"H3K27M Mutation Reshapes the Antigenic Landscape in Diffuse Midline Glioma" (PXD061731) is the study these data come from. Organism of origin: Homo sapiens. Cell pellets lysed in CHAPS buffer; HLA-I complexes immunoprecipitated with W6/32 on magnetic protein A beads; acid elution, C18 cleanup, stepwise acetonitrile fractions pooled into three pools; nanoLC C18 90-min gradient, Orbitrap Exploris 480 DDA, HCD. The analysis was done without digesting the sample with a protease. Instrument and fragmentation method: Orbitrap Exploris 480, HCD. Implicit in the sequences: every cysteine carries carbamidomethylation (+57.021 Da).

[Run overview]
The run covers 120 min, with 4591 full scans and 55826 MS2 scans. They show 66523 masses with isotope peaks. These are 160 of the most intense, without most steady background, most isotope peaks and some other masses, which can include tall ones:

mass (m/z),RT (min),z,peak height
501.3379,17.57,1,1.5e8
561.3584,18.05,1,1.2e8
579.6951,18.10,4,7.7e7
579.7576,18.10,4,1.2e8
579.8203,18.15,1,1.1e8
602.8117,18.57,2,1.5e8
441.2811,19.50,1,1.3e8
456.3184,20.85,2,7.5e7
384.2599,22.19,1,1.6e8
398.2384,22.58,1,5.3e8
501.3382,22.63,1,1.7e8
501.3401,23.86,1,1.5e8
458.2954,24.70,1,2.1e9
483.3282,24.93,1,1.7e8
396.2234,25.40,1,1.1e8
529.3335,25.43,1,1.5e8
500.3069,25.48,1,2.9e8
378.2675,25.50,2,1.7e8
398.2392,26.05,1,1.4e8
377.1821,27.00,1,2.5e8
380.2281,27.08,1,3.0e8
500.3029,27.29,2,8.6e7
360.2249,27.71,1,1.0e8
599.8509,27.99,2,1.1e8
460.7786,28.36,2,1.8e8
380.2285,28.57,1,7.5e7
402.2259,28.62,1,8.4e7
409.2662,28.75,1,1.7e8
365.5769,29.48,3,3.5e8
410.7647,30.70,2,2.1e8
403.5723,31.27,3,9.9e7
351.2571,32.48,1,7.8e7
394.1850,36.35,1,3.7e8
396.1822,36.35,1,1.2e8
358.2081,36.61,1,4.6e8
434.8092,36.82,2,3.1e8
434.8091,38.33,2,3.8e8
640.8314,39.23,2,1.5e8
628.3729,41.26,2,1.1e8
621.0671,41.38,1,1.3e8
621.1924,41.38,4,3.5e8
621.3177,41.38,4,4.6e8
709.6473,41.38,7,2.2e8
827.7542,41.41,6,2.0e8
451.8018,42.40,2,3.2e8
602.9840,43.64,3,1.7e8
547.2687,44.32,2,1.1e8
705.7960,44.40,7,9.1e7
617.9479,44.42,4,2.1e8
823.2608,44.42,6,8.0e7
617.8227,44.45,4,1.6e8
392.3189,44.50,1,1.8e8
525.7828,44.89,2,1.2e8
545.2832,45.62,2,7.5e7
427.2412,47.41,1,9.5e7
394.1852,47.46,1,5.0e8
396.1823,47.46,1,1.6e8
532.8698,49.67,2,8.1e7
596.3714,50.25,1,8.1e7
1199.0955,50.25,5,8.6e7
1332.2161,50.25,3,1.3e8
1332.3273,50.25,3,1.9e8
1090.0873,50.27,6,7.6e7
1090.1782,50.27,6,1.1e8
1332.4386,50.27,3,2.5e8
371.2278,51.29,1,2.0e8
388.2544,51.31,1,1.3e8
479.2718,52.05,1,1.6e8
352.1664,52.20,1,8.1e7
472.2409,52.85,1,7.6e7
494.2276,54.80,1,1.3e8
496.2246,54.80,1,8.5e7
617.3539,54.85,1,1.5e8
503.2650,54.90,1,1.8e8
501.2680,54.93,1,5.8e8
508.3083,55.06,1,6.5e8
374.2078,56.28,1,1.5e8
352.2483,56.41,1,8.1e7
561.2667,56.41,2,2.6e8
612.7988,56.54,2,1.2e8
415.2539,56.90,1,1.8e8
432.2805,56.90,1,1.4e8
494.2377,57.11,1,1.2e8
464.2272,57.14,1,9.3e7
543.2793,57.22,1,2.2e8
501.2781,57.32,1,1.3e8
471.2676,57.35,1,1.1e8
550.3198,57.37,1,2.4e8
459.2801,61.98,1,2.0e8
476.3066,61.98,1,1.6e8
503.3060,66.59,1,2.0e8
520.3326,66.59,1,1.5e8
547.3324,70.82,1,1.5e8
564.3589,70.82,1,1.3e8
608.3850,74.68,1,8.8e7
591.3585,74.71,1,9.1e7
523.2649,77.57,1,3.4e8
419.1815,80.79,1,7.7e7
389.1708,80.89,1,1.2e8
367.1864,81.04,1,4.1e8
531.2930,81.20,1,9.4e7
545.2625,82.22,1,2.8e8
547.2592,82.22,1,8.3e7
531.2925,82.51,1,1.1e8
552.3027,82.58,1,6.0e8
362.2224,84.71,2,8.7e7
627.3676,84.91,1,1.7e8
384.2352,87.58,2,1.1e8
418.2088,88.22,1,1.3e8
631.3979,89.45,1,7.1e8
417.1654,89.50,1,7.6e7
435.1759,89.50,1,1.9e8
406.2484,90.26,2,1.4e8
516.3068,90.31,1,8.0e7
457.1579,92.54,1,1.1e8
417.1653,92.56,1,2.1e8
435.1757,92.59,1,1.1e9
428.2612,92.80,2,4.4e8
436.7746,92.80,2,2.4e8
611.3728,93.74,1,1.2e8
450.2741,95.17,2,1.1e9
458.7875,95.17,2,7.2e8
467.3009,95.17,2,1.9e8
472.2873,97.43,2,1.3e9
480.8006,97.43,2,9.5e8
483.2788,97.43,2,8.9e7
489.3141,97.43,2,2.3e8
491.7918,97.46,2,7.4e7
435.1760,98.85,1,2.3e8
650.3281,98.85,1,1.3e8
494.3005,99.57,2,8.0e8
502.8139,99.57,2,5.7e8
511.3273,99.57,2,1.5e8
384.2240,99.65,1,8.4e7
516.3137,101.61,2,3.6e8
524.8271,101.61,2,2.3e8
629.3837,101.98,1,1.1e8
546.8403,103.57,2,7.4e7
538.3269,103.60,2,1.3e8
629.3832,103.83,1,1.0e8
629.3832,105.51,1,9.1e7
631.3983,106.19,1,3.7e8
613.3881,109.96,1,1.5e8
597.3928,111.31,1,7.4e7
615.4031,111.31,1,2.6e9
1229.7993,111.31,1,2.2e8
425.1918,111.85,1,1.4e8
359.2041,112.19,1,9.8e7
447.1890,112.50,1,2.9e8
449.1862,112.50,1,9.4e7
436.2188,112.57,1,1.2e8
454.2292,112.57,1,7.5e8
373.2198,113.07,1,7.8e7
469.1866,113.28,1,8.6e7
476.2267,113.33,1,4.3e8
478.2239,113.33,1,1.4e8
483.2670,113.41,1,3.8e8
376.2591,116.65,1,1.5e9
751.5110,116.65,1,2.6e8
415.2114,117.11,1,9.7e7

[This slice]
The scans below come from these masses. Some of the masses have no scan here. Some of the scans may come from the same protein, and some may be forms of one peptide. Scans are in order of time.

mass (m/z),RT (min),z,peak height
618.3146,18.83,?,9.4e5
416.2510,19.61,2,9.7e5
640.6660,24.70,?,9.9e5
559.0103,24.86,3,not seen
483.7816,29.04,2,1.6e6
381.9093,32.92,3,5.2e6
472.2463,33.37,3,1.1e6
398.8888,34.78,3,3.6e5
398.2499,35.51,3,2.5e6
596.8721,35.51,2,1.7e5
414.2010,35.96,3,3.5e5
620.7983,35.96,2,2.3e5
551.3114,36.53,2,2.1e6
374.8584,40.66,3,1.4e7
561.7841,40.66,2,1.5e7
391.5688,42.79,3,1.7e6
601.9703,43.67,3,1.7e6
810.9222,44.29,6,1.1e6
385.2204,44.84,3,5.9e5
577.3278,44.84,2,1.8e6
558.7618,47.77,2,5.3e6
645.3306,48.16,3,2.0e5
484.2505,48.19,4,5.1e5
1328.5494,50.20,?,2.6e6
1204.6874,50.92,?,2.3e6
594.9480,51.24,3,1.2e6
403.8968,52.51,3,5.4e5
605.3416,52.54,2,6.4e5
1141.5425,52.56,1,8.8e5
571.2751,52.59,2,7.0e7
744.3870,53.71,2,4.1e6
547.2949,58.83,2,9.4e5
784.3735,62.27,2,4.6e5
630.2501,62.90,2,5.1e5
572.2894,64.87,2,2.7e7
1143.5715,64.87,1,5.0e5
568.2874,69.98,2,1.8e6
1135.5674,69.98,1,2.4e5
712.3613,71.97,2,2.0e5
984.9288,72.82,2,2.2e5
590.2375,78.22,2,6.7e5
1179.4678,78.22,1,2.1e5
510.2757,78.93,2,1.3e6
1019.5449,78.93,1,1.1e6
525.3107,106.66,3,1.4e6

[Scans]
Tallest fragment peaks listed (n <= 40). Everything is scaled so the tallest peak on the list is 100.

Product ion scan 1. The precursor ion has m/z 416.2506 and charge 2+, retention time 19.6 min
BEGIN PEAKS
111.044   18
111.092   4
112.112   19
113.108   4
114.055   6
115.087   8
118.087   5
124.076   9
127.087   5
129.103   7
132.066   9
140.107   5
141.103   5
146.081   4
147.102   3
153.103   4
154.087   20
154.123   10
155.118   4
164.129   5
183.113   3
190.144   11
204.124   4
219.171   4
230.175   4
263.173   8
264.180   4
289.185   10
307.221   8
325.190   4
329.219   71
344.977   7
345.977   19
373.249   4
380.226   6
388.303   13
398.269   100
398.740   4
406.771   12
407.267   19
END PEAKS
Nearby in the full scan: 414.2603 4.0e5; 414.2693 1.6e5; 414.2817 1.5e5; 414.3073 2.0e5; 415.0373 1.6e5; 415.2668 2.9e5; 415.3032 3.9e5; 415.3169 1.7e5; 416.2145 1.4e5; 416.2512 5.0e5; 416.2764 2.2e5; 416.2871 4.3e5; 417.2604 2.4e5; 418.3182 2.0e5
What it could be: unidentified

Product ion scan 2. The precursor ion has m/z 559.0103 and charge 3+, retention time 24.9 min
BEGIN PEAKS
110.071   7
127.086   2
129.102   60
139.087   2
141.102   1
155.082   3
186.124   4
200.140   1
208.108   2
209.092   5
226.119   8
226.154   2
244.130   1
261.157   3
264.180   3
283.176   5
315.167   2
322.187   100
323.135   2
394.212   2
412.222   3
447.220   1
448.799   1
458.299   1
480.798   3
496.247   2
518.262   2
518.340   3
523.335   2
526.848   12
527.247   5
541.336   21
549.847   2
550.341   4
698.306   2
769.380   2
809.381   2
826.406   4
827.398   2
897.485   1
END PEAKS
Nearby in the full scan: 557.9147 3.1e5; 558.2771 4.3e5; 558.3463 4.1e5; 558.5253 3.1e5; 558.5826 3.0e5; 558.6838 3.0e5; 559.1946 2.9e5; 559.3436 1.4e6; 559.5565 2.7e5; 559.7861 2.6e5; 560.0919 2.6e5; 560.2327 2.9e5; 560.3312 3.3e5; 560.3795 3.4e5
What it could be: no peptide assigned

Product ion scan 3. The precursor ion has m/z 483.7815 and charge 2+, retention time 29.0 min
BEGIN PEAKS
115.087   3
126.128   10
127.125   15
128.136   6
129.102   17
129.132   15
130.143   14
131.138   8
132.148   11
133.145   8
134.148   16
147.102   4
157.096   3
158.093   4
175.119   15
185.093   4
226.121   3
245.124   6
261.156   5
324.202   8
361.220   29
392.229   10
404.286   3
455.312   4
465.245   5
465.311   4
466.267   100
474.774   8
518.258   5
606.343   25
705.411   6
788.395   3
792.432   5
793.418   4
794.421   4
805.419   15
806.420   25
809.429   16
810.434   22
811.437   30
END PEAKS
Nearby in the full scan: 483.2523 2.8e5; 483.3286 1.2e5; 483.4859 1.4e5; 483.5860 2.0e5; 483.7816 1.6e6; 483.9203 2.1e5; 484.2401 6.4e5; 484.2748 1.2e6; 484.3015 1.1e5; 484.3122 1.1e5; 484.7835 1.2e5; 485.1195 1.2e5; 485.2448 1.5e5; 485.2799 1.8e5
What it could be: unidentified

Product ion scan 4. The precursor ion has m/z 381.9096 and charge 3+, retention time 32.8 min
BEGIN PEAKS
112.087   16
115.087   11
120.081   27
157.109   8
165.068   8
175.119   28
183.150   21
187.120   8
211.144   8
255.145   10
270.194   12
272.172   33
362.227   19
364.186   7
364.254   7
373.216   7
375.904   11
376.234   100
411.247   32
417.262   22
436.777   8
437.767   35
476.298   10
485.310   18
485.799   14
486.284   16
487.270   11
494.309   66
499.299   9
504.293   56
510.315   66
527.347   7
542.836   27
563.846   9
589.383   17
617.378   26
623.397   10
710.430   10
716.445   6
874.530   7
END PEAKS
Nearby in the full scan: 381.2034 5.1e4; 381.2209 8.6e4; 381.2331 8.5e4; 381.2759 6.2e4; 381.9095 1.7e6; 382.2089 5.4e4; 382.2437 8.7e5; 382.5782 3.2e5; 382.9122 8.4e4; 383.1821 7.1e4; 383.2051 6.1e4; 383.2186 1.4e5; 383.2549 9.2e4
What it could be:
1. RLFSIVRPR | near certain, 99%
Protein: 5'-3' exoribonuclease 2 (XRN2, Q9H0D6)
Annotation:
imm R-NH3	112.087
imm F	120.081
y1-H2O	157.109
y1	175.119
y2-NH3	255.145
b2	270.194
y2	272.172
precursor-H2O³⁺	375.904
precursor-NH3³⁺	376.234
y3-NH3	411.247
b3	417.262
b7²⁺	436.777
y7²⁺	437.767
b8-H2O²⁺	476.298
y8-NH3²⁺	485.799
b4-H2O	486.284
b4-NH3	487.270
y8²⁺	494.309
b4	504.293
y4-NH3	510.315
y4	527.347
a5	589.383
b5	617.378
y5-NH3	623.397
y6-NH3	710.430
b6	716.445
y7	874.530

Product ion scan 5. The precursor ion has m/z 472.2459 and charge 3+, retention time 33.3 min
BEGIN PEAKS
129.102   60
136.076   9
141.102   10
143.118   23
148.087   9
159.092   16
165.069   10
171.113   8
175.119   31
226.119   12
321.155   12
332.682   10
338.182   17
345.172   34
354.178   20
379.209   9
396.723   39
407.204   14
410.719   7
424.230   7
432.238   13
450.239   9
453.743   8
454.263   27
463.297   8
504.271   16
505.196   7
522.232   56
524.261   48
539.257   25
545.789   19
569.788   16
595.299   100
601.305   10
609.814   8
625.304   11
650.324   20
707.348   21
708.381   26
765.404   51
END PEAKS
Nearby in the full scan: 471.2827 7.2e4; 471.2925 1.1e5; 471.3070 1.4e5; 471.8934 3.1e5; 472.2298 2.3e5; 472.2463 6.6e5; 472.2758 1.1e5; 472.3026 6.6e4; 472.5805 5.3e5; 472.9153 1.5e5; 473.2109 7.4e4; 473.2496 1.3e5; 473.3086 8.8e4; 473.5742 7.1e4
What it could be:
1. RSYDKGLAWYR | near certain, 99%
Protein: Heparan sulfate glucosamine 3-O-sulfotransferase 3A1 (HS3ST3A1, Q9Y663) (or a close relative)
Annotation:
imm Y	136.076
internal-GL-CO	143.118
imm W	159.092
internal-GL	171.113
y1	175.119
y2-NH3	321.155
y2	338.182
b6-H2O²⁺	345.172
b6²⁺	354.178
a3	379.209
b3	407.204
b7²⁺	410.719
b4	522.232
y3	524.261
y4	595.299
b5	650.324
b6	707.348
y5	708.381
y6	765.404

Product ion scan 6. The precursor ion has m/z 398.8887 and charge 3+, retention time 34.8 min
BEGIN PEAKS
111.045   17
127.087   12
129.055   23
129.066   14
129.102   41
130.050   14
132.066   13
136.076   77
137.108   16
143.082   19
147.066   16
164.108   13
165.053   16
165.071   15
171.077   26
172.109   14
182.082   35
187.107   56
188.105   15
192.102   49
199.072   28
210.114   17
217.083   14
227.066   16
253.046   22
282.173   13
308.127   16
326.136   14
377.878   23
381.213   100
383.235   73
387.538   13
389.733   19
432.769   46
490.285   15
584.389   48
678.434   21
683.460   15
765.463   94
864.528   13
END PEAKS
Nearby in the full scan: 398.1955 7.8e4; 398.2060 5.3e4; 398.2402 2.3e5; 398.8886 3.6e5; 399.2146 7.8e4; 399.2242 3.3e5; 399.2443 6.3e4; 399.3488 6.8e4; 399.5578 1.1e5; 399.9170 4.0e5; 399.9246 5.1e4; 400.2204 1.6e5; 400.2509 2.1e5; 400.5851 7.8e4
What it could be:
1. NTDVSIRVKY | near certain, 99%
Protein: Alpha-2,8-sialyltransferase 8E (ST8SIA5, O15466)
Annotation:
imm Y	136.076
y1	182.082
a2	188.105
b2-NH3	199.072
y6²⁺	383.235
y7²⁺	432.769
y8²⁺	490.285
y5	678.434
y6	765.463
y7	864.528

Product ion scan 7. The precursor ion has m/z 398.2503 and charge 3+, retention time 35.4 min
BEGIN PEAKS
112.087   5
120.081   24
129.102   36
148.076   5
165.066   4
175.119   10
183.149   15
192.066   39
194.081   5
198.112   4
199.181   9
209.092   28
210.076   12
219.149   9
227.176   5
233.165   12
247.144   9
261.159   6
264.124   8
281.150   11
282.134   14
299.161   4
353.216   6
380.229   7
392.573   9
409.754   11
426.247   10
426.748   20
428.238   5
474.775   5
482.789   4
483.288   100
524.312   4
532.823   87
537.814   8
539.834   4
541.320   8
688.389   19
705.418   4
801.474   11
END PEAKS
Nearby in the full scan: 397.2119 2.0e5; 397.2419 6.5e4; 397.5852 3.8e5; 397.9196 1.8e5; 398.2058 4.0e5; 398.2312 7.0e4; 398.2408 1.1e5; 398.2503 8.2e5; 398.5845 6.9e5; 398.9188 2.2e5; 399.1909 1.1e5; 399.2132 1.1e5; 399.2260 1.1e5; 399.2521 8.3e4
What it could be:
1. KVFLFIRNR | near certain, 99%
Protein: Lysine-specific histone demethylase 1A (KDM1A, O60341)
Annotation:
imm R-NH3	112.087
imm F	120.081
y1	175.119
internal-VF-CO	219.149
internal-FL-CO	233.165
internal-VF	247.144
internal-FL	261.159
y5²⁺	353.216
precursor-NH3³⁺	392.573
y6²⁺	409.754
y3-NH3	428.238
y7-NH3²⁺	474.775
y7²⁺	483.288
y8-NH3²⁺	524.312
y8²⁺	532.823
y4-NH3	541.320
y5-NH3	688.389
y5	705.418
y6-NH3	801.474

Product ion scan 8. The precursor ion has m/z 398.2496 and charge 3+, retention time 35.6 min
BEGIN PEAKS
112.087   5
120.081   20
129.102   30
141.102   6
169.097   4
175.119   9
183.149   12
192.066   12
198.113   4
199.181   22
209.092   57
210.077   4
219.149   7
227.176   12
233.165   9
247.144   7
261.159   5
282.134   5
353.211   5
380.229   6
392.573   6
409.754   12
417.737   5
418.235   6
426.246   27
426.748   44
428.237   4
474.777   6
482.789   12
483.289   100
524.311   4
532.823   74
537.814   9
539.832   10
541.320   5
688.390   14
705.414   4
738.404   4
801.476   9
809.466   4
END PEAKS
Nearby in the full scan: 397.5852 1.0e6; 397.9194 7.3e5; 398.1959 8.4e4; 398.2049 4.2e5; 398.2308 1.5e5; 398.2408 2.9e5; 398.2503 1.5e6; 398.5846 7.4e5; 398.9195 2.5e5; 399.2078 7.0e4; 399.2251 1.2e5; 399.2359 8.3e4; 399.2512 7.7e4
Same precursor as scan 7 and at about the same time. The peaks in common include scan 7's y1, y5, y5²⁺, y6²⁺, y7²⁺ and y8²⁺.
What it could be:
1. KVFLFIRNR | near certain, 99%
Protein: Lysine-specific histone demethylase 1A (KDM1A, O60341)
Annotation:
imm R-NH3	112.087
imm F	120.081
y1	175.119
internal-VF-CO	219.149
internal-FL-CO	233.165
internal-VF	247.144
internal-FL	261.159
y5²⁺	353.211
precursor-NH3³⁺	392.573
y6²⁺	409.754
y3-NH3	428.237
y7-NH3²⁺	474.777
y7²⁺	483.289
y8-NH3²⁺	524.311
y8²⁺	532.823
y4-NH3	541.320
y5-NH3	688.390
y5	705.414
y6-NH3	801.476

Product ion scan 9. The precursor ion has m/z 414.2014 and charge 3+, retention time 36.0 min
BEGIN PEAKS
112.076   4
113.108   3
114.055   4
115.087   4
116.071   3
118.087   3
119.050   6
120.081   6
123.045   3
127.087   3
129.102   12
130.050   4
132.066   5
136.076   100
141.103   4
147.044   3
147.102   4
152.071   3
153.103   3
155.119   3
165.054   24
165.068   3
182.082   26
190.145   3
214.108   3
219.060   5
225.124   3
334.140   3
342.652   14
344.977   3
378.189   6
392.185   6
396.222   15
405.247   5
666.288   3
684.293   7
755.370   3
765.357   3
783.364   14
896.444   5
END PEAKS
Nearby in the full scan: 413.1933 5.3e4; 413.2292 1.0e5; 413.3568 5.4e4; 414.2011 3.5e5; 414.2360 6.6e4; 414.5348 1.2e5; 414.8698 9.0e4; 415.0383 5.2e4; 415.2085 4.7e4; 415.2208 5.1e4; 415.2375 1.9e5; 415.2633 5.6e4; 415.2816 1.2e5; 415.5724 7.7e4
What it could be:
1. KSDHTDVLYY | very likely, 90%
Protein: Transcriptional protein SWT1 (SWT1, Q5T5J6)
Annotation:
imm Y	136.076
y1	182.082
b6-NH3²⁺	334.140
b6²⁺	342.652
b7²⁺	392.185
b6-H2O	666.288
b6	684.293
y6-H2O	755.370
b7-H2O	765.357
b7	783.364
b8	896.444

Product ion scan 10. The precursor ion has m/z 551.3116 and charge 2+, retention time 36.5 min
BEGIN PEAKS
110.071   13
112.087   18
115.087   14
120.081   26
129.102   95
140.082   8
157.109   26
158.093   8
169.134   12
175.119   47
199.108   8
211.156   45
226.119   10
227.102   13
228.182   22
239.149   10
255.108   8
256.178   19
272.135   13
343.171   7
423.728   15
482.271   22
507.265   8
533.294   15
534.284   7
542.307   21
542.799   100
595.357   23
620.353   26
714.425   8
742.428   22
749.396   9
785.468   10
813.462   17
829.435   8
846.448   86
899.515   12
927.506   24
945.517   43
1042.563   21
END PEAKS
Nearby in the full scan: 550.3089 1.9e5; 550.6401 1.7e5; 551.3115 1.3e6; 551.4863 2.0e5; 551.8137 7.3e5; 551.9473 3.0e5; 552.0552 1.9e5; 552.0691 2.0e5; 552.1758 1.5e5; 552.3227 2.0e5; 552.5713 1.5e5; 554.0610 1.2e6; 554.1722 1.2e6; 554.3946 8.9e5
What it could be:
1. RVPELFANR | near certain, 99%
Protein: Regulator of chromosome condensation (RCC1, P18754)
Annotation:
imm R-NH3	112.087
imm F	120.081
y1-H2O	157.109
y1-NH3	158.093
y1	175.119
internal-PE-CO	199.108
internal-PE	227.102
a2	228.182
b2-NH3	239.149
b2	256.178
y2-NH3	272.135
y3-NH3	343.171
y7²⁺	423.728
b4	482.271
y4	507.265
precursor-H2O²⁺	542.307
precursor-NH3²⁺	542.799
b5	595.357
y5	620.353
b6	742.428
y6	749.396
a7	785.468
b7	813.462
y7	846.448
a8	899.515
b8	927.506
y8	945.517

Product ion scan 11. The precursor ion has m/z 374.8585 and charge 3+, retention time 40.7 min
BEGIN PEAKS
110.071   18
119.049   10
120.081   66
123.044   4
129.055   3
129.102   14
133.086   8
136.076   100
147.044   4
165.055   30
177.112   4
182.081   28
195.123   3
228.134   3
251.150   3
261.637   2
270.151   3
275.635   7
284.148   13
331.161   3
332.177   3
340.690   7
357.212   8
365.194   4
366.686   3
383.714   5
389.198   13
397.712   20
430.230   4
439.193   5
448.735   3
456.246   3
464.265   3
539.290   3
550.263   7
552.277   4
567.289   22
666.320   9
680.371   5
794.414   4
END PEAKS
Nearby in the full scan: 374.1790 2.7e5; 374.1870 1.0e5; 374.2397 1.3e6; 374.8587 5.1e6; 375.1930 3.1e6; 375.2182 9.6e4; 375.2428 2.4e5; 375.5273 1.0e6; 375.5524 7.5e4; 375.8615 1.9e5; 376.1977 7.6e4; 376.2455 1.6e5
What it could be:
1. KSDVHLNFY | near certain, 99%
Protein: Helicase-like transcription factor (HLTF, Q14527)
Annotation:
imm H	110.071
imm F	120.081
imm Y	136.076
y1	182.081
internal-LN	228.134
internal-HL	251.150
b5-NH3²⁺	275.635
b5²⁺	284.148
b3	331.161
b6-NH3²⁺	332.177
b6²⁺	340.690
internal-HLN	365.194
b7-NH3²⁺	389.198
b7²⁺	397.712
b4	430.230
internal-SDVH	439.193
internal-VHLN	464.265
a5	539.290
b5-NH3	550.263
b5	567.289
b6	680.371
b7	794.414

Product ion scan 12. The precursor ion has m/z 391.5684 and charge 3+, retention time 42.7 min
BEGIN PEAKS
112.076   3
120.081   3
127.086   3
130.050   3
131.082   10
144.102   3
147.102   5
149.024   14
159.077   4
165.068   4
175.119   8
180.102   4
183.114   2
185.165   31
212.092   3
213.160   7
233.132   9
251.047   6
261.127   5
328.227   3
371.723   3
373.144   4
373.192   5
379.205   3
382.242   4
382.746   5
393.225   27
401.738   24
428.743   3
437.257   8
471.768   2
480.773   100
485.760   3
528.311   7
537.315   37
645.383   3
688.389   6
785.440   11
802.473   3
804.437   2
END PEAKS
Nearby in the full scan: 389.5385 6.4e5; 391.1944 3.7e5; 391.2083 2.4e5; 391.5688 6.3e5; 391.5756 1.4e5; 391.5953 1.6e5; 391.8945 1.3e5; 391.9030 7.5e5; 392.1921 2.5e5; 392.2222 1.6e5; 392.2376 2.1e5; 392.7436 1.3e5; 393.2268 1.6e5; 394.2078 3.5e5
What it could be:
1. VLSAPGLRGFR | near certain, 98%
Protein: NADH dehydrogenase [ubiquinone] iron-sulfur protein 7, mitochondrial (NDUFS7, O75251)
Annotation:
imm F	120.081
internal-SA-CO	131.082
internal-SA	159.077
y1	175.119
a2	185.165
b2	213.160
y7-NH3²⁺	393.225
y7²⁺	401.738
y8-NH3²⁺	428.743
y8²⁺	437.257
y9-H2O²⁺	471.768
y9²⁺	480.773
y10-H2O²⁺	528.311
y10²⁺	537.315
y6-NH3	688.389
y7-NH3	785.440
y7	802.473

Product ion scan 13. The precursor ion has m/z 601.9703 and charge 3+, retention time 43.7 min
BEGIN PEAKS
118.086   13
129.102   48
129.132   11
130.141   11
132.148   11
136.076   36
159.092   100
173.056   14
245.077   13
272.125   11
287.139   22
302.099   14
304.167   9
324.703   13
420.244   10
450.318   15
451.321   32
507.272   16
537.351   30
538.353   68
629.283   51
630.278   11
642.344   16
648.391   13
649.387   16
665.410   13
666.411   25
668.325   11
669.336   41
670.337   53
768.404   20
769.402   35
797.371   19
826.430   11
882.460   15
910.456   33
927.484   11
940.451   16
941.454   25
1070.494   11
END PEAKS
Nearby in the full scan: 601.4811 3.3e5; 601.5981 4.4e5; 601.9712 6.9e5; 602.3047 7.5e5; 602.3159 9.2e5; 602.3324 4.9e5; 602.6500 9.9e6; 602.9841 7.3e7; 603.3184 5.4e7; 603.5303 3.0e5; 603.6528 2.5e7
What it could be:
1. CRTPNPALKNGQYWV | very likely, 90%
Protein: Chondroitin sulfate proteoglycan 4 (CSPG4, Q6UVK1)
Annotation:
y1	118.086
imm Y	136.076
imm W	159.092
y2	304.167
b5	629.283
b12²⁺	669.336
b7	797.371
a8	882.460
b8	910.456

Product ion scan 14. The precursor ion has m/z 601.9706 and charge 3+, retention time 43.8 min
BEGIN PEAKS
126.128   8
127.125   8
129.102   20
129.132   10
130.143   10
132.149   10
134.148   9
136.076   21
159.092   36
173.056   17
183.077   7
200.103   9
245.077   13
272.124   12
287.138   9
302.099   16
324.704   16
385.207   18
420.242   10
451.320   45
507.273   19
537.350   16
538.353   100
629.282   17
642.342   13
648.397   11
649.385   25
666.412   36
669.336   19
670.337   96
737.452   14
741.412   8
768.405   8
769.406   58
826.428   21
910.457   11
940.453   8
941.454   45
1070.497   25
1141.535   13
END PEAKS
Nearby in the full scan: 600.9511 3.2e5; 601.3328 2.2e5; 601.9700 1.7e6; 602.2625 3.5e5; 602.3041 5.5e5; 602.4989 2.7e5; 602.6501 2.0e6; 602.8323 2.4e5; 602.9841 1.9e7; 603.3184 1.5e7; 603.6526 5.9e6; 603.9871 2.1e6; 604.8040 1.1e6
Same precursor as scan 13 and at about the same time. The peaks in common include that scan's b5, b8 and b12²⁺.
What it could be:
1. CRTPNPALKNGQYWV | toss-up, 60%
2. anything else | toss-up, 40%
Protein: Chondroitin sulfate proteoglycan 4 (CSPG4, Q6UVK1), if the peptide is right
Annotation:
imm Y	136.076
imm W	159.092
b5	629.282
b12²⁺	669.336
b8	910.457

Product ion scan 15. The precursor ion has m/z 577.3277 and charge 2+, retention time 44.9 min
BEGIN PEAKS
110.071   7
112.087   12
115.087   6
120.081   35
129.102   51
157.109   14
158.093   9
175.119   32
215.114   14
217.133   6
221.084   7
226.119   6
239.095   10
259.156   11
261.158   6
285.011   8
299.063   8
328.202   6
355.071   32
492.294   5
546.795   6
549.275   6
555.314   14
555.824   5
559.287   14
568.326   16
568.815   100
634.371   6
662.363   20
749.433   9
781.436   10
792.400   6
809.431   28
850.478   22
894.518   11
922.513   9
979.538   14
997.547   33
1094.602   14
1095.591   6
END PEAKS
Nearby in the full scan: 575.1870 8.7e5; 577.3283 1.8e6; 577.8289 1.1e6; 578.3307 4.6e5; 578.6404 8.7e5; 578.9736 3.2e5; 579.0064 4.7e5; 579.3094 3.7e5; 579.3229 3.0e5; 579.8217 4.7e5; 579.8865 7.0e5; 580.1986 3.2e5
What it could be:
1. RFTGSIFIGR | near certain, 99%
Protein: 5'-3' exoribonuclease 1 (XRN1, Q8IZH2)
Annotation:
imm R-NH3	112.087
imm F	120.081
y1-H2O	157.109
y1-NH3	158.093
y1	175.119
y2-NH3	215.114
internal-IF	261.158
y3-NH3	328.202
y4	492.294
b5	549.275
precursor-H2O²⁺	568.326
precursor-NH3²⁺	568.815
a6	634.371
b6	662.363
y7	749.433
a7	781.436
b7-NH3	792.400
b7	809.431
y8	850.478
a8	894.518
b8	922.513
b9	979.538
y9	997.547

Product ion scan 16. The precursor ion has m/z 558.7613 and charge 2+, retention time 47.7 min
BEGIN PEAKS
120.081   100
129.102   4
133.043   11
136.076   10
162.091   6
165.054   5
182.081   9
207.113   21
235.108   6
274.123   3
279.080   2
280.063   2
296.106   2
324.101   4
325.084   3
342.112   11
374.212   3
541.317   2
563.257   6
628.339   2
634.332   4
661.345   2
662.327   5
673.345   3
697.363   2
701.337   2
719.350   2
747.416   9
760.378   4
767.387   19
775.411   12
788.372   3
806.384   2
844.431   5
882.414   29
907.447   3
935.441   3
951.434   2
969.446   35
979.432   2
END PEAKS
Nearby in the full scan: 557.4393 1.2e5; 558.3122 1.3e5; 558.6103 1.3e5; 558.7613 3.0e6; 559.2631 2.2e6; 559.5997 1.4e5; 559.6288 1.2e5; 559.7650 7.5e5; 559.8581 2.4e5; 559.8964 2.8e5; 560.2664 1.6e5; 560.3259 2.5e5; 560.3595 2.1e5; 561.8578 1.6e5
What it could be:
1. FSDGRVLCY | near certain, 99%
Protein: Abnormal spindle-like microcephaly-associated protein (ASPM, Q8IZT6)
Annotation:
imm F	120.081
imm C(cam)	133.043
imm Y	136.076
y1	182.081
a2	207.113
b2	235.108
internal-LC	274.123
y2-H2O	324.101
y2	342.112
b5	563.257
a6	634.332
b6	662.327
a7	747.416
y6	767.387
b7	775.411
y7	882.414
a8	907.447
b8	935.441
y8-H2O	951.434
y8	969.446

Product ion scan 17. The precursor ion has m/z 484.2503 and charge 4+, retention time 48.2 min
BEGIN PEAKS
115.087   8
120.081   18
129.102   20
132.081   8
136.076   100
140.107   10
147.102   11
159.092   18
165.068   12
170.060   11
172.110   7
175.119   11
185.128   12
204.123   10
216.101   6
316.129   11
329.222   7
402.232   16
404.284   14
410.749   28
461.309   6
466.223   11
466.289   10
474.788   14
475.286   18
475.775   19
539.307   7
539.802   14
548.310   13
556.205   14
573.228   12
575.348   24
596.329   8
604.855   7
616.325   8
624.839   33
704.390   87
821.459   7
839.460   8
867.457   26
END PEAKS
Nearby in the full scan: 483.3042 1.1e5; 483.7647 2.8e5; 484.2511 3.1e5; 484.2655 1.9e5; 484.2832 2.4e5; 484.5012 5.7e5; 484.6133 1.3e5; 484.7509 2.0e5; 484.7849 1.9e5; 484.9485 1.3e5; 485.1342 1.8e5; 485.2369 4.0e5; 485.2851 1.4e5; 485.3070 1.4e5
What it could be:
1. WEAADLGNEERKQKFL | very likely, 90%
Protein: Small acidic protein (SMAP, O00193)
Annotation:
imm F	120.081
imm W	159.092
b2	316.129
y7²⁺	474.788
y8²⁺	539.307
b5	573.228
y9²⁺	596.329
y10-NH3²⁺	616.325
y10²⁺	624.839

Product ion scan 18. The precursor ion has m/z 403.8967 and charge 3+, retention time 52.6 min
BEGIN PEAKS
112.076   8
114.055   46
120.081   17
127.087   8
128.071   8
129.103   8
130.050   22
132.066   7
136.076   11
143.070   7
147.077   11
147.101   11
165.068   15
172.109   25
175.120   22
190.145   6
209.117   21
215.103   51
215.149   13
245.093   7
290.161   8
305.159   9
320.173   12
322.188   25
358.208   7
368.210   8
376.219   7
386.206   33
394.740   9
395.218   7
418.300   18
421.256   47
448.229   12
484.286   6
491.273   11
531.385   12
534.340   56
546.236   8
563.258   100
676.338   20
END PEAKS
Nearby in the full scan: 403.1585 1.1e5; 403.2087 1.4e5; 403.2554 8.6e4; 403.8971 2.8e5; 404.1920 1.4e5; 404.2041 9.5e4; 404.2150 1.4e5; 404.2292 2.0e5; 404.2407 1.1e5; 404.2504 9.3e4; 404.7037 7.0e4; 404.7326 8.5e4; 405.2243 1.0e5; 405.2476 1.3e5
What it could be:
1. RYQDILVFR | near certain, 99%
Protein: Spermidine synthase (SRM, P19623)
Annotation:
imm F	120.081
imm Y	136.076
y1	175.120
y2-NH3	305.159
b2	320.173
y2	322.188
b6-H2O²⁺	386.206
b6²⁺	395.218
y3	421.256
b3	448.229
y4	534.340
b4-NH3	546.236
b4	563.258
b5	676.338

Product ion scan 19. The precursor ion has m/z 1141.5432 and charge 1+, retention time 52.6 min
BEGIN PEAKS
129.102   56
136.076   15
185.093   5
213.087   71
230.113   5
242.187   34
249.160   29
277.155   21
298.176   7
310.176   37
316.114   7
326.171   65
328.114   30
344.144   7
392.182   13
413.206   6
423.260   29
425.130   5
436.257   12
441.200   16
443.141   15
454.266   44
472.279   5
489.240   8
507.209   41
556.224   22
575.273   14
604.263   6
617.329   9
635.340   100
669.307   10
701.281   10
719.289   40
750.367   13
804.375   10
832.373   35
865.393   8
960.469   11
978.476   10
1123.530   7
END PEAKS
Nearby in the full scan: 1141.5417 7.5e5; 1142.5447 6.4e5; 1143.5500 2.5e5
What it could be:
1. YLDDPDLKY | near certain, 99%
Protein: DNA (cytosine-5)-methyltransferase 1 (DNMT1, P26358)
Annotation:
imm Y	136.076
internal-DP-CO	185.093
internal-DP	213.087
internal-LK	242.187
a2	249.160
b2	277.155
y2	310.176
internal-PDL	326.171
internal-DDP	328.114
internal-LDD	344.144
b3	392.182
y3	423.260
internal-LDDP	441.200
internal-DDPD	443.141
internal-PDLK	454.266
b4	507.209
b5	604.263
y5-H2O	617.329
y5	635.340
b6-H2O	701.281
b6	719.289
y6	750.367
a7	804.375
b7	832.373
y7	865.393
b8	960.469
y8	978.476
precursor-H2O	1123.530

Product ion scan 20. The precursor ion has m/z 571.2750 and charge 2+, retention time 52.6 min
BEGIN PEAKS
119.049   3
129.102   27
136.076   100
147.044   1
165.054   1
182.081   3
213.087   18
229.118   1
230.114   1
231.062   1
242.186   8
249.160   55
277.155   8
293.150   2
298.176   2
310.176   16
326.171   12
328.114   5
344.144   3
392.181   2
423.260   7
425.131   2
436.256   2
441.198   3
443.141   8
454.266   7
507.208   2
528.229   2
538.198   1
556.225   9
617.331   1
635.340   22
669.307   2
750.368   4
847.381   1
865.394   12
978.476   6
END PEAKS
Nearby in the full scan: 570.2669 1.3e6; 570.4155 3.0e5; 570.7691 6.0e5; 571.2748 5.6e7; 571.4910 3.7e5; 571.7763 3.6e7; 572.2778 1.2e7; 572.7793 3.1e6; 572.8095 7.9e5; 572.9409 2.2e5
Same neutral mass as scan 19, at another charge and at about the same time. Shared peaks include scan 19's b3, b4, y2, y3, y5, y6, y7 and y8.
What it could be:
1. YLDDPDLKY | near certain, 99%
Protein: DNA (cytosine-5)-methyltransferase 1 (DNMT1, P26358)
Annotation:
imm Y	136.076
y1	182.081
internal-DP	213.087
internal-LD	229.118
internal-DD	231.062
internal-LK	242.186
a2	249.160
b2	277.155
y2-NH3	293.150
y2	310.176
internal-PDL	326.171
internal-DDP	328.114
internal-LDD	344.144
b3	392.181
y3	423.260
internal-LDDP	441.198
internal-DDPD	443.141
internal-PDLK	454.266
b4	507.208
y5-H2O	617.331
y5	635.340
y6	750.368
y7-H2O	847.381
y7	865.394
y8	978.476

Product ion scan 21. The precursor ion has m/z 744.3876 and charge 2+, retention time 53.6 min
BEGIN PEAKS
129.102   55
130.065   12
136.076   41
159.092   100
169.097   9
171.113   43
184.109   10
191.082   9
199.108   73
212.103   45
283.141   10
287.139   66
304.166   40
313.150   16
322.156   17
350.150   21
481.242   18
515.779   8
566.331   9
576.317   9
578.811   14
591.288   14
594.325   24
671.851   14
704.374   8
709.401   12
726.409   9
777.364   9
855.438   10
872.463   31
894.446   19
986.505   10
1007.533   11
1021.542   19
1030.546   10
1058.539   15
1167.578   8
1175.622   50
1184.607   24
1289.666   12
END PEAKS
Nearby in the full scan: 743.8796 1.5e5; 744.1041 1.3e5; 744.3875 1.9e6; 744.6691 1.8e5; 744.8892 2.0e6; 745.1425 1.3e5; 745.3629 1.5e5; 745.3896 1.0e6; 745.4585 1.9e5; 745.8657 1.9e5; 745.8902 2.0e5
Relative to scan 13, this peptide measures about 316.13 Da lighter. Recurring here: that scan's y2. Shifted by that mass: that scan's b5 to 313.150 (b3 here), b7 to 481.242 (b5 here), b8 to 594.325 (b6 here).
What it could be:
1. TPNPALKNGQYWV | near certain, 99%
Protein: Chondroitin sulfate proteoglycan 4 (CSPG4, Q6UVK1)
Annotation:
imm Y	136.076
imm W	159.092
internal-PA	169.097
a2	171.113
internal-PN-CO	184.109
b2	199.108
internal-PN	212.103
internal-NPA	283.141
y2	304.166
b3	313.150
internal-YW-CO	322.156
internal-YW	350.150
b5	481.242
a6	566.331
b6-H2O	576.317
b6	594.325
y7	894.446
y8	1007.533
b10	1021.542
b11-NH3	1167.578
y10	1175.622
b11	1184.607
y11	1289.666

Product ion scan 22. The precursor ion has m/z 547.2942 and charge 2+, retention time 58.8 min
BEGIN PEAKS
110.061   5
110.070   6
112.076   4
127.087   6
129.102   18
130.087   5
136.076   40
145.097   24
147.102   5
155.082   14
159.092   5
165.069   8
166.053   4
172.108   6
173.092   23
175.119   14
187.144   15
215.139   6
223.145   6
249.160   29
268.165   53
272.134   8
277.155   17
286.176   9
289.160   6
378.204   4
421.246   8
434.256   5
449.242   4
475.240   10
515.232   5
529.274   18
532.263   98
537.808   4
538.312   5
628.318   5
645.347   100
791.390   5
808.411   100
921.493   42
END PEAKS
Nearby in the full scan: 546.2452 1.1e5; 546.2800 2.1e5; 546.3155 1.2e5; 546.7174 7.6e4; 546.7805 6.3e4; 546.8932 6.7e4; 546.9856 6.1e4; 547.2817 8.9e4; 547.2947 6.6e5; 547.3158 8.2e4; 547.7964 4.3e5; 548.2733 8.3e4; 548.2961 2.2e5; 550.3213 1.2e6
What it could be:
1. ATLYLGWNR | near certain, 99%
Protein: Ubiquitin carboxyl-terminal hydrolase 24 (USP24, Q9UPU5)
Annotation:
imm Y	136.076
a2	145.097
b2-H2O	155.082
imm W	159.092
b2	173.092
y1	175.119
internal-TL-CO	187.144
internal-TL	215.139
internal-LY-CO	249.160
b3-H2O	268.165
y2-NH3	272.134
internal-LY	277.155
b3	286.176
y2	289.160
internal-TLY	378.204
a4	421.246
b4	449.242
y3	475.240
y4-NH3	515.232
y4	532.263
y5-NH3	628.318
y5	645.347
y6-NH3	791.390
y6	808.411
y7	921.493

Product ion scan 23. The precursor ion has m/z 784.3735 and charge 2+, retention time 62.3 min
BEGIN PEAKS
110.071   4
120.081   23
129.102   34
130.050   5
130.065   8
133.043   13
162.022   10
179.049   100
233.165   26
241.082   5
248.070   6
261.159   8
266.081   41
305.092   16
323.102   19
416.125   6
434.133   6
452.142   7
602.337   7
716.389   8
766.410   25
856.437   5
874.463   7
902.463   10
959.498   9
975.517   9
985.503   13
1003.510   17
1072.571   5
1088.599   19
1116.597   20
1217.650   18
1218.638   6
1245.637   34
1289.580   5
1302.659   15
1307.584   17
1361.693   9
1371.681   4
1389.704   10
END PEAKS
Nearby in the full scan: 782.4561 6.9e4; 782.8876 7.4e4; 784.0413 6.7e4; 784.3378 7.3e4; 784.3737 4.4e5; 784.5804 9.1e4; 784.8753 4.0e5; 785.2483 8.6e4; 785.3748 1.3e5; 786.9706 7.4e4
What it could be:
1. FINARNWTLEGSC | near certain, 99%
Protein: Phosphoribosylformylglycinamidine synthase (PFAS, O15067)
Annotation:
imm F	120.081
imm C(cam)	133.043
y1	179.049
a2	233.165
y2-H2O	248.070
b2	261.159
y2	266.081
y3-H2O	305.092
y3	323.102
y4-H2O	434.133
y4	452.142
b5	602.337
b6	716.389
a7	874.463
b7	902.463
a8	975.517
b8-H2O	985.503
b8	1003.510
a9	1088.599
b9	1116.597
a10	1217.650
b10	1245.637
y11-H2O	1289.580
b11	1302.659
y11	1307.584
b12-H2O	1371.681

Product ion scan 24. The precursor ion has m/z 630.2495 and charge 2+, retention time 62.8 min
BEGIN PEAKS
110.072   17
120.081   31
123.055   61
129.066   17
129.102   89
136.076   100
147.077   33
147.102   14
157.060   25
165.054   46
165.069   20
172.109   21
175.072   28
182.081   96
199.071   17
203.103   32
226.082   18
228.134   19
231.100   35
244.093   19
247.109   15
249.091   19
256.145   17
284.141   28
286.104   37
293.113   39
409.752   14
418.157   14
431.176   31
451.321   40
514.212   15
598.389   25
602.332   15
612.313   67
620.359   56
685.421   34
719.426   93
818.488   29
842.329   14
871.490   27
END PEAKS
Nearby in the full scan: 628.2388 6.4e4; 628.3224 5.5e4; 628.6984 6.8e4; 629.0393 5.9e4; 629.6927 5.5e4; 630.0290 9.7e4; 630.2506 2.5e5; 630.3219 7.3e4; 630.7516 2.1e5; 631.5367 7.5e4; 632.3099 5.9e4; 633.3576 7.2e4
What it could be:
1. SSENPWM[+15.9949]TEY | very likely, 85%
2. anything else | long shot, 15%
Protein: Centriole, cilia and spindle-associated protein (CCSAP, Q6IQ19)
Annotation:
imm Y	136.076
a2	147.077
b2-H2O	157.060
b2	175.072
y1	182.081
b3-H2O	286.104
y2-H2O	293.113
b4	418.157
internal-PWM[+15.9949]	431.176
y6	842.329

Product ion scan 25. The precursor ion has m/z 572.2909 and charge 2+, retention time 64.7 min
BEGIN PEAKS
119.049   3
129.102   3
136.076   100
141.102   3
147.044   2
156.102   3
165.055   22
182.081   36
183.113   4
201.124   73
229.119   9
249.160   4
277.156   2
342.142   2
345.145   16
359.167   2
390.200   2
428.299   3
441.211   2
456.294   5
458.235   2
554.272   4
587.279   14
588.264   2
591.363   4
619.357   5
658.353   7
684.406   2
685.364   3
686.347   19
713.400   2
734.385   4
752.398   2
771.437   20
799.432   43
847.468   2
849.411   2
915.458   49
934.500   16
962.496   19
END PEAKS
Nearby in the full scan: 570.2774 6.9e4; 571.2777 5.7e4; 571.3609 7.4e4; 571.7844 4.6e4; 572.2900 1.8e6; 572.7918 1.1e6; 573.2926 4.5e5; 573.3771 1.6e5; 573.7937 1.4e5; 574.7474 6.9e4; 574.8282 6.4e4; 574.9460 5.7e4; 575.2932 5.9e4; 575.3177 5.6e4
What it could be:
1. DLDSRVLYY | near certain, 99%
Protein: DNA (cytosine-5)-methyltransferase 1 (DNMT1, P26358)
Annotation:
imm Y	136.076
y1	182.081
a2	201.124
b2	229.119
internal-LY-CO	249.160
internal-LY	277.156
y2	345.145
internal-DSR	359.167
internal-SRVL	456.294
internal-DSRV	458.235
b5	587.279
a6	658.353
b6	686.347
y5	713.400
a7	771.437
b7	799.432
y7	915.458
a8	934.500
b8	962.496

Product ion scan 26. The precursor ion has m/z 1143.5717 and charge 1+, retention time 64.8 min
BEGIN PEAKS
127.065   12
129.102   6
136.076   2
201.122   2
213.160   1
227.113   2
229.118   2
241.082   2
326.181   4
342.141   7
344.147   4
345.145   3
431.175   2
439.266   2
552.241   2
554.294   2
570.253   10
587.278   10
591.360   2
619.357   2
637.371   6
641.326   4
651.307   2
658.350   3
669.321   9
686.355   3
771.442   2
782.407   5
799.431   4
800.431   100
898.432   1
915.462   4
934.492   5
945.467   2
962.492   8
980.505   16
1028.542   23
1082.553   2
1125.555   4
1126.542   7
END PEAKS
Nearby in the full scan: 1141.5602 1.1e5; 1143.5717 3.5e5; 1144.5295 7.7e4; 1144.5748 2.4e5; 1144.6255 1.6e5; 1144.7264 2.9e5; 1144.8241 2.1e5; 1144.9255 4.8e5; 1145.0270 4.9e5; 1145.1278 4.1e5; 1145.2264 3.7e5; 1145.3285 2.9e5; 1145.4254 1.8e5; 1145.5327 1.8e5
The same neutral mass as scan 25, at another charge and at about the same time. The peaks in common include scan 25's b2, b5, b6, b7, b8, y2 and y7.
What it could be:
1. DLDSRVLYY | near certain, 99%
Protein: DNA (cytosine-5)-methyltransferase 1 (DNMT1, P26358)
Annotation:
imm Y	136.076
a2	201.122
internal-VL	213.160
b2	229.118
b3	344.147
y2	345.145
b4	431.175
b5-NH3	570.253
b5	587.278
a6	658.350
b6-NH3	669.321
b6	686.355
b7-NH3	782.407
b7	799.431
y6	800.431
y7-NH3	898.432
y7	915.462
b8-NH3	945.467
b8	962.492
y8	1028.542
precursor-H2O	1125.555
precursor-NH3	1126.542

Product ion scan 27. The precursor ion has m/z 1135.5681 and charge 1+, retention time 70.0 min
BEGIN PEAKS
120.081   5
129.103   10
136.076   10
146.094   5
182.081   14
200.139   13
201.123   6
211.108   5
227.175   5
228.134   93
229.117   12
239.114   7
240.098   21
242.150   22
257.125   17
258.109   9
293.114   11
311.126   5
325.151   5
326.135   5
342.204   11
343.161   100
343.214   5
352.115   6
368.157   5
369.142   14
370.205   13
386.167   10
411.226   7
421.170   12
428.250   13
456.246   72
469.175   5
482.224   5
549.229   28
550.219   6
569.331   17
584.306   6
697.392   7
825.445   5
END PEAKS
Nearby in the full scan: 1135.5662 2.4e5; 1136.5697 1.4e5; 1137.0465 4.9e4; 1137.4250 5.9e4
What it could be:
1. NLDIIQQEY | near certain, 99%
Protein: WD repeat-containing protein 75 (WDR75, Q8IWA0)
Annotation:
imm Y	136.076
y1	182.081
a2	200.139
internal-LD-CO	201.123
internal-II	227.175
b2	228.134
internal-LD	229.117
internal-QE-H2O	240.098
internal-IQ	242.150
internal-QQ	257.125
internal-QE	258.109
y2-H2O	293.114
y2	311.126
internal-LDI	342.204
b3	343.161
internal-QQE-H2O	368.157
internal-QQE	386.167
y3-H2O	421.170
a4	428.250
b4	456.246
y4-H2O	549.229
y4-NH3	550.219
b5	569.331
b6	697.392
b7	825.445

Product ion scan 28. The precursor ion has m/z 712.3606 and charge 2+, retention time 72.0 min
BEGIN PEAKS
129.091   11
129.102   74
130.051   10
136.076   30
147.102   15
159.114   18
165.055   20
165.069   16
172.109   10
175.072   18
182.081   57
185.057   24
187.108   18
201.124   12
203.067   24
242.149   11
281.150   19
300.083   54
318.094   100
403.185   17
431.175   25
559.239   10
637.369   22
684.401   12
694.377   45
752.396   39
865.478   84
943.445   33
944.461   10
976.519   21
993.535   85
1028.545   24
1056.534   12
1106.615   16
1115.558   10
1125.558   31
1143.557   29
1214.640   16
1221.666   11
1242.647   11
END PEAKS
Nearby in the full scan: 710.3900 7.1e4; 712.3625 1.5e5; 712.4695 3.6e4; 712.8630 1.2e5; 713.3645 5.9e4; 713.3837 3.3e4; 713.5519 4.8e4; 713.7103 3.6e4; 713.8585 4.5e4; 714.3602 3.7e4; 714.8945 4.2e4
What it could be:
1. DSDLQLDRISVY | near certain, 99%
Protein: Tubulin beta chain (TUBB, P07437)
Annotation:
imm Y	136.076
internal-SV-CO	159.114
a2	175.072
y1	182.081
b2-H2O	185.057
internal-SV	187.108
internal-IS	201.124
b2	203.067
internal-LQ	242.149
y2	281.150
b3-H2O	300.083
b3	318.094
a4	403.185
b4	431.175
b5	559.239
y5	637.369
y6	752.396
y7	865.478
b8	943.445
y8-NH3	976.519
y8	993.535
a9	1028.545
b9	1056.534
y9	1106.615
b10-H2O	1125.558
b10	1143.557
a11	1214.640
y10	1221.666
b11	1242.647

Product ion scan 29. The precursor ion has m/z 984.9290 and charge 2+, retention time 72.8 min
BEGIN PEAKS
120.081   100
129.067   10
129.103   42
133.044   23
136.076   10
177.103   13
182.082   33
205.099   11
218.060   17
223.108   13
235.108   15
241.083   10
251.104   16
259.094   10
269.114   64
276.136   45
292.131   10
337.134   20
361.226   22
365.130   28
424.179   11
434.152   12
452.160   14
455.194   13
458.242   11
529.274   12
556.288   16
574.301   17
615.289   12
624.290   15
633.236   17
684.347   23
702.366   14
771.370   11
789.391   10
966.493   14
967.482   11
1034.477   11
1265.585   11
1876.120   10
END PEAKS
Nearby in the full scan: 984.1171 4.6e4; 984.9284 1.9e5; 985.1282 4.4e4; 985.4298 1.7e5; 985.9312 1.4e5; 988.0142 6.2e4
What it could be:
1. FAGLGGAGASTSGSSGACGFSY | very likely, 90%
Protein: Melanoma-associated antigen D2 (MAGED2, Q9UNF1)
Annotation:
imm F	120.081
internal-AG	129.067
imm C(cam)	133.044
imm Y	136.076
internal-GF-CO	177.103
y1	182.082
internal-GF	205.099
internal-CG	218.060
internal-FS	235.108
y2-H2O	251.104
y2	269.114
b3	276.136
internal-GFS	292.131
internal-CGF	365.130
internal-CGFS	452.160
y4-H2O	455.194
b7-H2O	556.288
b7	574.301
y5	633.236
b9-H2O	684.347
b9	702.366
b10	789.391
b16	1265.585

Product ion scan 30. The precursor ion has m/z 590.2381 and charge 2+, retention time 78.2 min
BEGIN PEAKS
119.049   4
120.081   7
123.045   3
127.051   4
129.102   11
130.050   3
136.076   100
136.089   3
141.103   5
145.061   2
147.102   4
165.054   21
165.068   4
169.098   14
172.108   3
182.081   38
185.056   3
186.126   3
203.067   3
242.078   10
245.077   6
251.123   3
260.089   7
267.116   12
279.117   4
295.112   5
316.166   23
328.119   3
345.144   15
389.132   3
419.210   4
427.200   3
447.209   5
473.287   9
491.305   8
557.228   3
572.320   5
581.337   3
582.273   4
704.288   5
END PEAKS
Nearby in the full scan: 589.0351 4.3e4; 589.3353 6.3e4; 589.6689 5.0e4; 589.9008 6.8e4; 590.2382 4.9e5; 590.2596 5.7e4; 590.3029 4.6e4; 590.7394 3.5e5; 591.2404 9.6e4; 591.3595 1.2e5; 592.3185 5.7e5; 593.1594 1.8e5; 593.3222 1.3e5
What it could be:
1. GSDEPAFMYY | near certain, 99%
Protein: Antizyme inhibitor 1 (AZIN1, O14977)
Annotation:
imm F	120.081
b2-H2O	127.051
imm Y	136.076
internal-PA-CO	141.103
b2	145.061
internal-PA	169.098
y1	182.081
internal-SD-H2O	185.056
internal-SD	203.067
b3-H2O	242.078
internal-DE	245.077
internal-FM-CO	251.123
b3	260.089
internal-MY-CO	267.116
internal-FM	279.117
internal-MY	295.112
internal-PAF	316.166
y2	345.144
b4	389.132
internal-PAFM	447.209
b6	557.228
b7	704.288

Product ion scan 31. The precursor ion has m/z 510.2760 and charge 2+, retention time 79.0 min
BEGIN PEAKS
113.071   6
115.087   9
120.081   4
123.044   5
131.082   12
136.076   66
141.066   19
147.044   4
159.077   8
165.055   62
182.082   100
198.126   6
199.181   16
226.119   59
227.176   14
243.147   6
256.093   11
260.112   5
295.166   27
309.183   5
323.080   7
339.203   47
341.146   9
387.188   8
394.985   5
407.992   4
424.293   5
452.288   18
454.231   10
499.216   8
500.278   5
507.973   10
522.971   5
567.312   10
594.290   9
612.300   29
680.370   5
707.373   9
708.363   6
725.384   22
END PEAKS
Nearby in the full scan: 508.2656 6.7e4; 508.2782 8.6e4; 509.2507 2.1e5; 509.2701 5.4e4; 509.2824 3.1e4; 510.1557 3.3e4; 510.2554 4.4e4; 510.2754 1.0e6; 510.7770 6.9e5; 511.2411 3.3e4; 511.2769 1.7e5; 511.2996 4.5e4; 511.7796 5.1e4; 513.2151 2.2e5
What it could be:
1. GTDPQLLLY | very likely, 95%
Protein: Chondroitin sulfate proteoglycan 4 (CSPG4, Q6UVK1)
Annotation:
a2	131.082
imm Y	136.076
b2-H2O	141.066
b2	159.077
y1	182.082
internal-PQ-CO	198.126
internal-LL-CO	199.181
internal-PQ	226.119
internal-LL	227.176
b3-H2O	256.093
y2	295.166
internal-PQL	339.203
internal-DPQ	341.146
internal-PQLL	452.288
internal-DPQL	454.231
b5	499.216
b6-H2O	594.290
b6	612.300
b7-H2O	707.373
b7-NH3	708.363
b7	725.384

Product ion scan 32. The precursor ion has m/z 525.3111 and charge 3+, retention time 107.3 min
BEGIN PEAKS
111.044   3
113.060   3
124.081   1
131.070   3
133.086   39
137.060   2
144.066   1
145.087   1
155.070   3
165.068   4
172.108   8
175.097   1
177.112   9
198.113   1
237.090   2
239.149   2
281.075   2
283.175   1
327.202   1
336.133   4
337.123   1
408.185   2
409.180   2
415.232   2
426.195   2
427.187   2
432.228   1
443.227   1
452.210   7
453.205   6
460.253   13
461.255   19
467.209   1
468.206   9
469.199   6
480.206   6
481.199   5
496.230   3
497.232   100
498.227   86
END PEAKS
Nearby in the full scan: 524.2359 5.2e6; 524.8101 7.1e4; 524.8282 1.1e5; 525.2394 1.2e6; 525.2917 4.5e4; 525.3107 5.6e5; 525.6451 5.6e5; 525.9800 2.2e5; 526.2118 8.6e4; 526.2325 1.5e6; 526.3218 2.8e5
What it could be: not identified

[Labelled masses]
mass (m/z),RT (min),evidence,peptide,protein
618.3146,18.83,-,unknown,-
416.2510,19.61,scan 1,unknown,-
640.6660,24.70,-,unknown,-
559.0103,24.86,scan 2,unknown,-
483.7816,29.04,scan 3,unknown,-
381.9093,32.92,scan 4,RLFSIVRPR,XRN2
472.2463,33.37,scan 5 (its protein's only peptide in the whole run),RSYDKGLAWYR,HS3ST3A1 (or a close relative) (rests on one peptide)
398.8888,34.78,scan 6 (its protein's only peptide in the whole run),NTDVSIRVKY,ST8SIA5 (rests on one peptide)
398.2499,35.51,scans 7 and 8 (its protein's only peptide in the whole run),KVFLFIRNR,KDM1A (rests on one peptide)
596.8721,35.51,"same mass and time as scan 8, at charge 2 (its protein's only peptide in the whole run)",KVFLFIRNR,KDM1A (rests on one peptide)
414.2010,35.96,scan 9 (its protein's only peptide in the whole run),KSDHTDVLYY,SWT1 (rests on one peptide)
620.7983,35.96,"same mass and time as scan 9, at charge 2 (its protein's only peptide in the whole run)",KSDHTDVLYY,SWT1 (rests on one peptide)
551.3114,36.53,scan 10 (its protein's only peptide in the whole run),RVPELFANR,RCC1 (rests on one peptide)
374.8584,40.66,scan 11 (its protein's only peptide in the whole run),KSDVHLNFY,HLTF (rests on one peptide)
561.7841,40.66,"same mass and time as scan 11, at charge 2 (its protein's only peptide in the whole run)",KSDVHLNFY,HLTF (rests on one peptide)
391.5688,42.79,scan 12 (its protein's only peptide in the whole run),VLSAPGLRGFR,NDUFS7 (rests on one peptide)
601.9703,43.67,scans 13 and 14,CRTPNPALKNGQYWV,CSPG4
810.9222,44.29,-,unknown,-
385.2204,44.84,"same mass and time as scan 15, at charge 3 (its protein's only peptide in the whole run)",RFTGSIFIGR,XRN1 (rests on one peptide)
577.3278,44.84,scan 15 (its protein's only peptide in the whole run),RFTGSIFIGR,XRN1 (rests on one peptide)
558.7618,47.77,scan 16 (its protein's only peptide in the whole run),FSDGRVLCY,ASPM (rests on one peptide)
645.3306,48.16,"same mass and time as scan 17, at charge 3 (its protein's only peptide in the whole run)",WEAADLGNEERKQKFL,SMAP (rests on one peptide)
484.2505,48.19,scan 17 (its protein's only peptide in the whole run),WEAADLGNEERKQKFL,SMAP (rests on one peptide)
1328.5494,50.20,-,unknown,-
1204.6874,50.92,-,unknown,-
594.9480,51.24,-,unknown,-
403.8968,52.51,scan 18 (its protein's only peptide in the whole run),RYQDILVFR,SRM (rests on one peptide)
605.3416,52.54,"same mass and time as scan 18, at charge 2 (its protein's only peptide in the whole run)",RYQDILVFR,SRM (rests on one peptide)
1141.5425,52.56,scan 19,YLDDPDLKY,DNMT1
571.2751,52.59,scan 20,YLDDPDLKY,DNMT1
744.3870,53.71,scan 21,TPNPALKNGQYWV,CSPG4
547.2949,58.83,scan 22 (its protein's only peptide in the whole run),ATLYLGWNR,USP24 (rests on one peptide)
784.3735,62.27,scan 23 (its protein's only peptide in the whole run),FINARNWTLEGSC,PFAS (rests on one peptide)
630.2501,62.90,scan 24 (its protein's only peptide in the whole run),SSENPWM[+15.9949]TEY,CCSAP (rests on one peptide)
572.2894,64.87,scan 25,DLDSRVLYY,DNMT1
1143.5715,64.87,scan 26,DLDSRVLYY,DNMT1
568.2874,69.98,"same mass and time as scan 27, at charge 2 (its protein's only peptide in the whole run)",NLDIIQQEY,WDR75 (rests on one peptide)
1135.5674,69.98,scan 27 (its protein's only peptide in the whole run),NLDIIQQEY,WDR75 (rests on one peptide)
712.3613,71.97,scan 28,DSDLQLDRISVY,TUBB
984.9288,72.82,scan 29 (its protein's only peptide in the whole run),FAGLGGAGASTSGSSGACGFSY,MAGED2 (rests on one peptide)
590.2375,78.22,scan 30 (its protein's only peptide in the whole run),GSDEPAFMYY,AZIN1 (rests on one peptide)
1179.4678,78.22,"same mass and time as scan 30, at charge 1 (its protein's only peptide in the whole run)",GSDEPAFMYY,AZIN1 (rests on one peptide)
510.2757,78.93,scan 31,GTDPQLLLY,CSPG4
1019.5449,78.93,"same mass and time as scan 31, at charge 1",GTDPQLLLY,CSPG4
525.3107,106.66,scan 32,unknown,-

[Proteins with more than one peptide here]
- Scans 13, 21 and 31: 3 peptides of Chondroitin sulfate proteoglycan 4 (CSPG4, Q6UVK1). These scans cover residues 1612-1620 and 2308-2322 of its 2322 residues. Scan 14 may belong here too.
- Scans 19, 20, 25 and 26: 2 peptides of DNA (cytosine-5)-methyltransferase 1 (DNMT1, P26358). These scans cover residues 359-367 and 916-924 of its 1616 residues.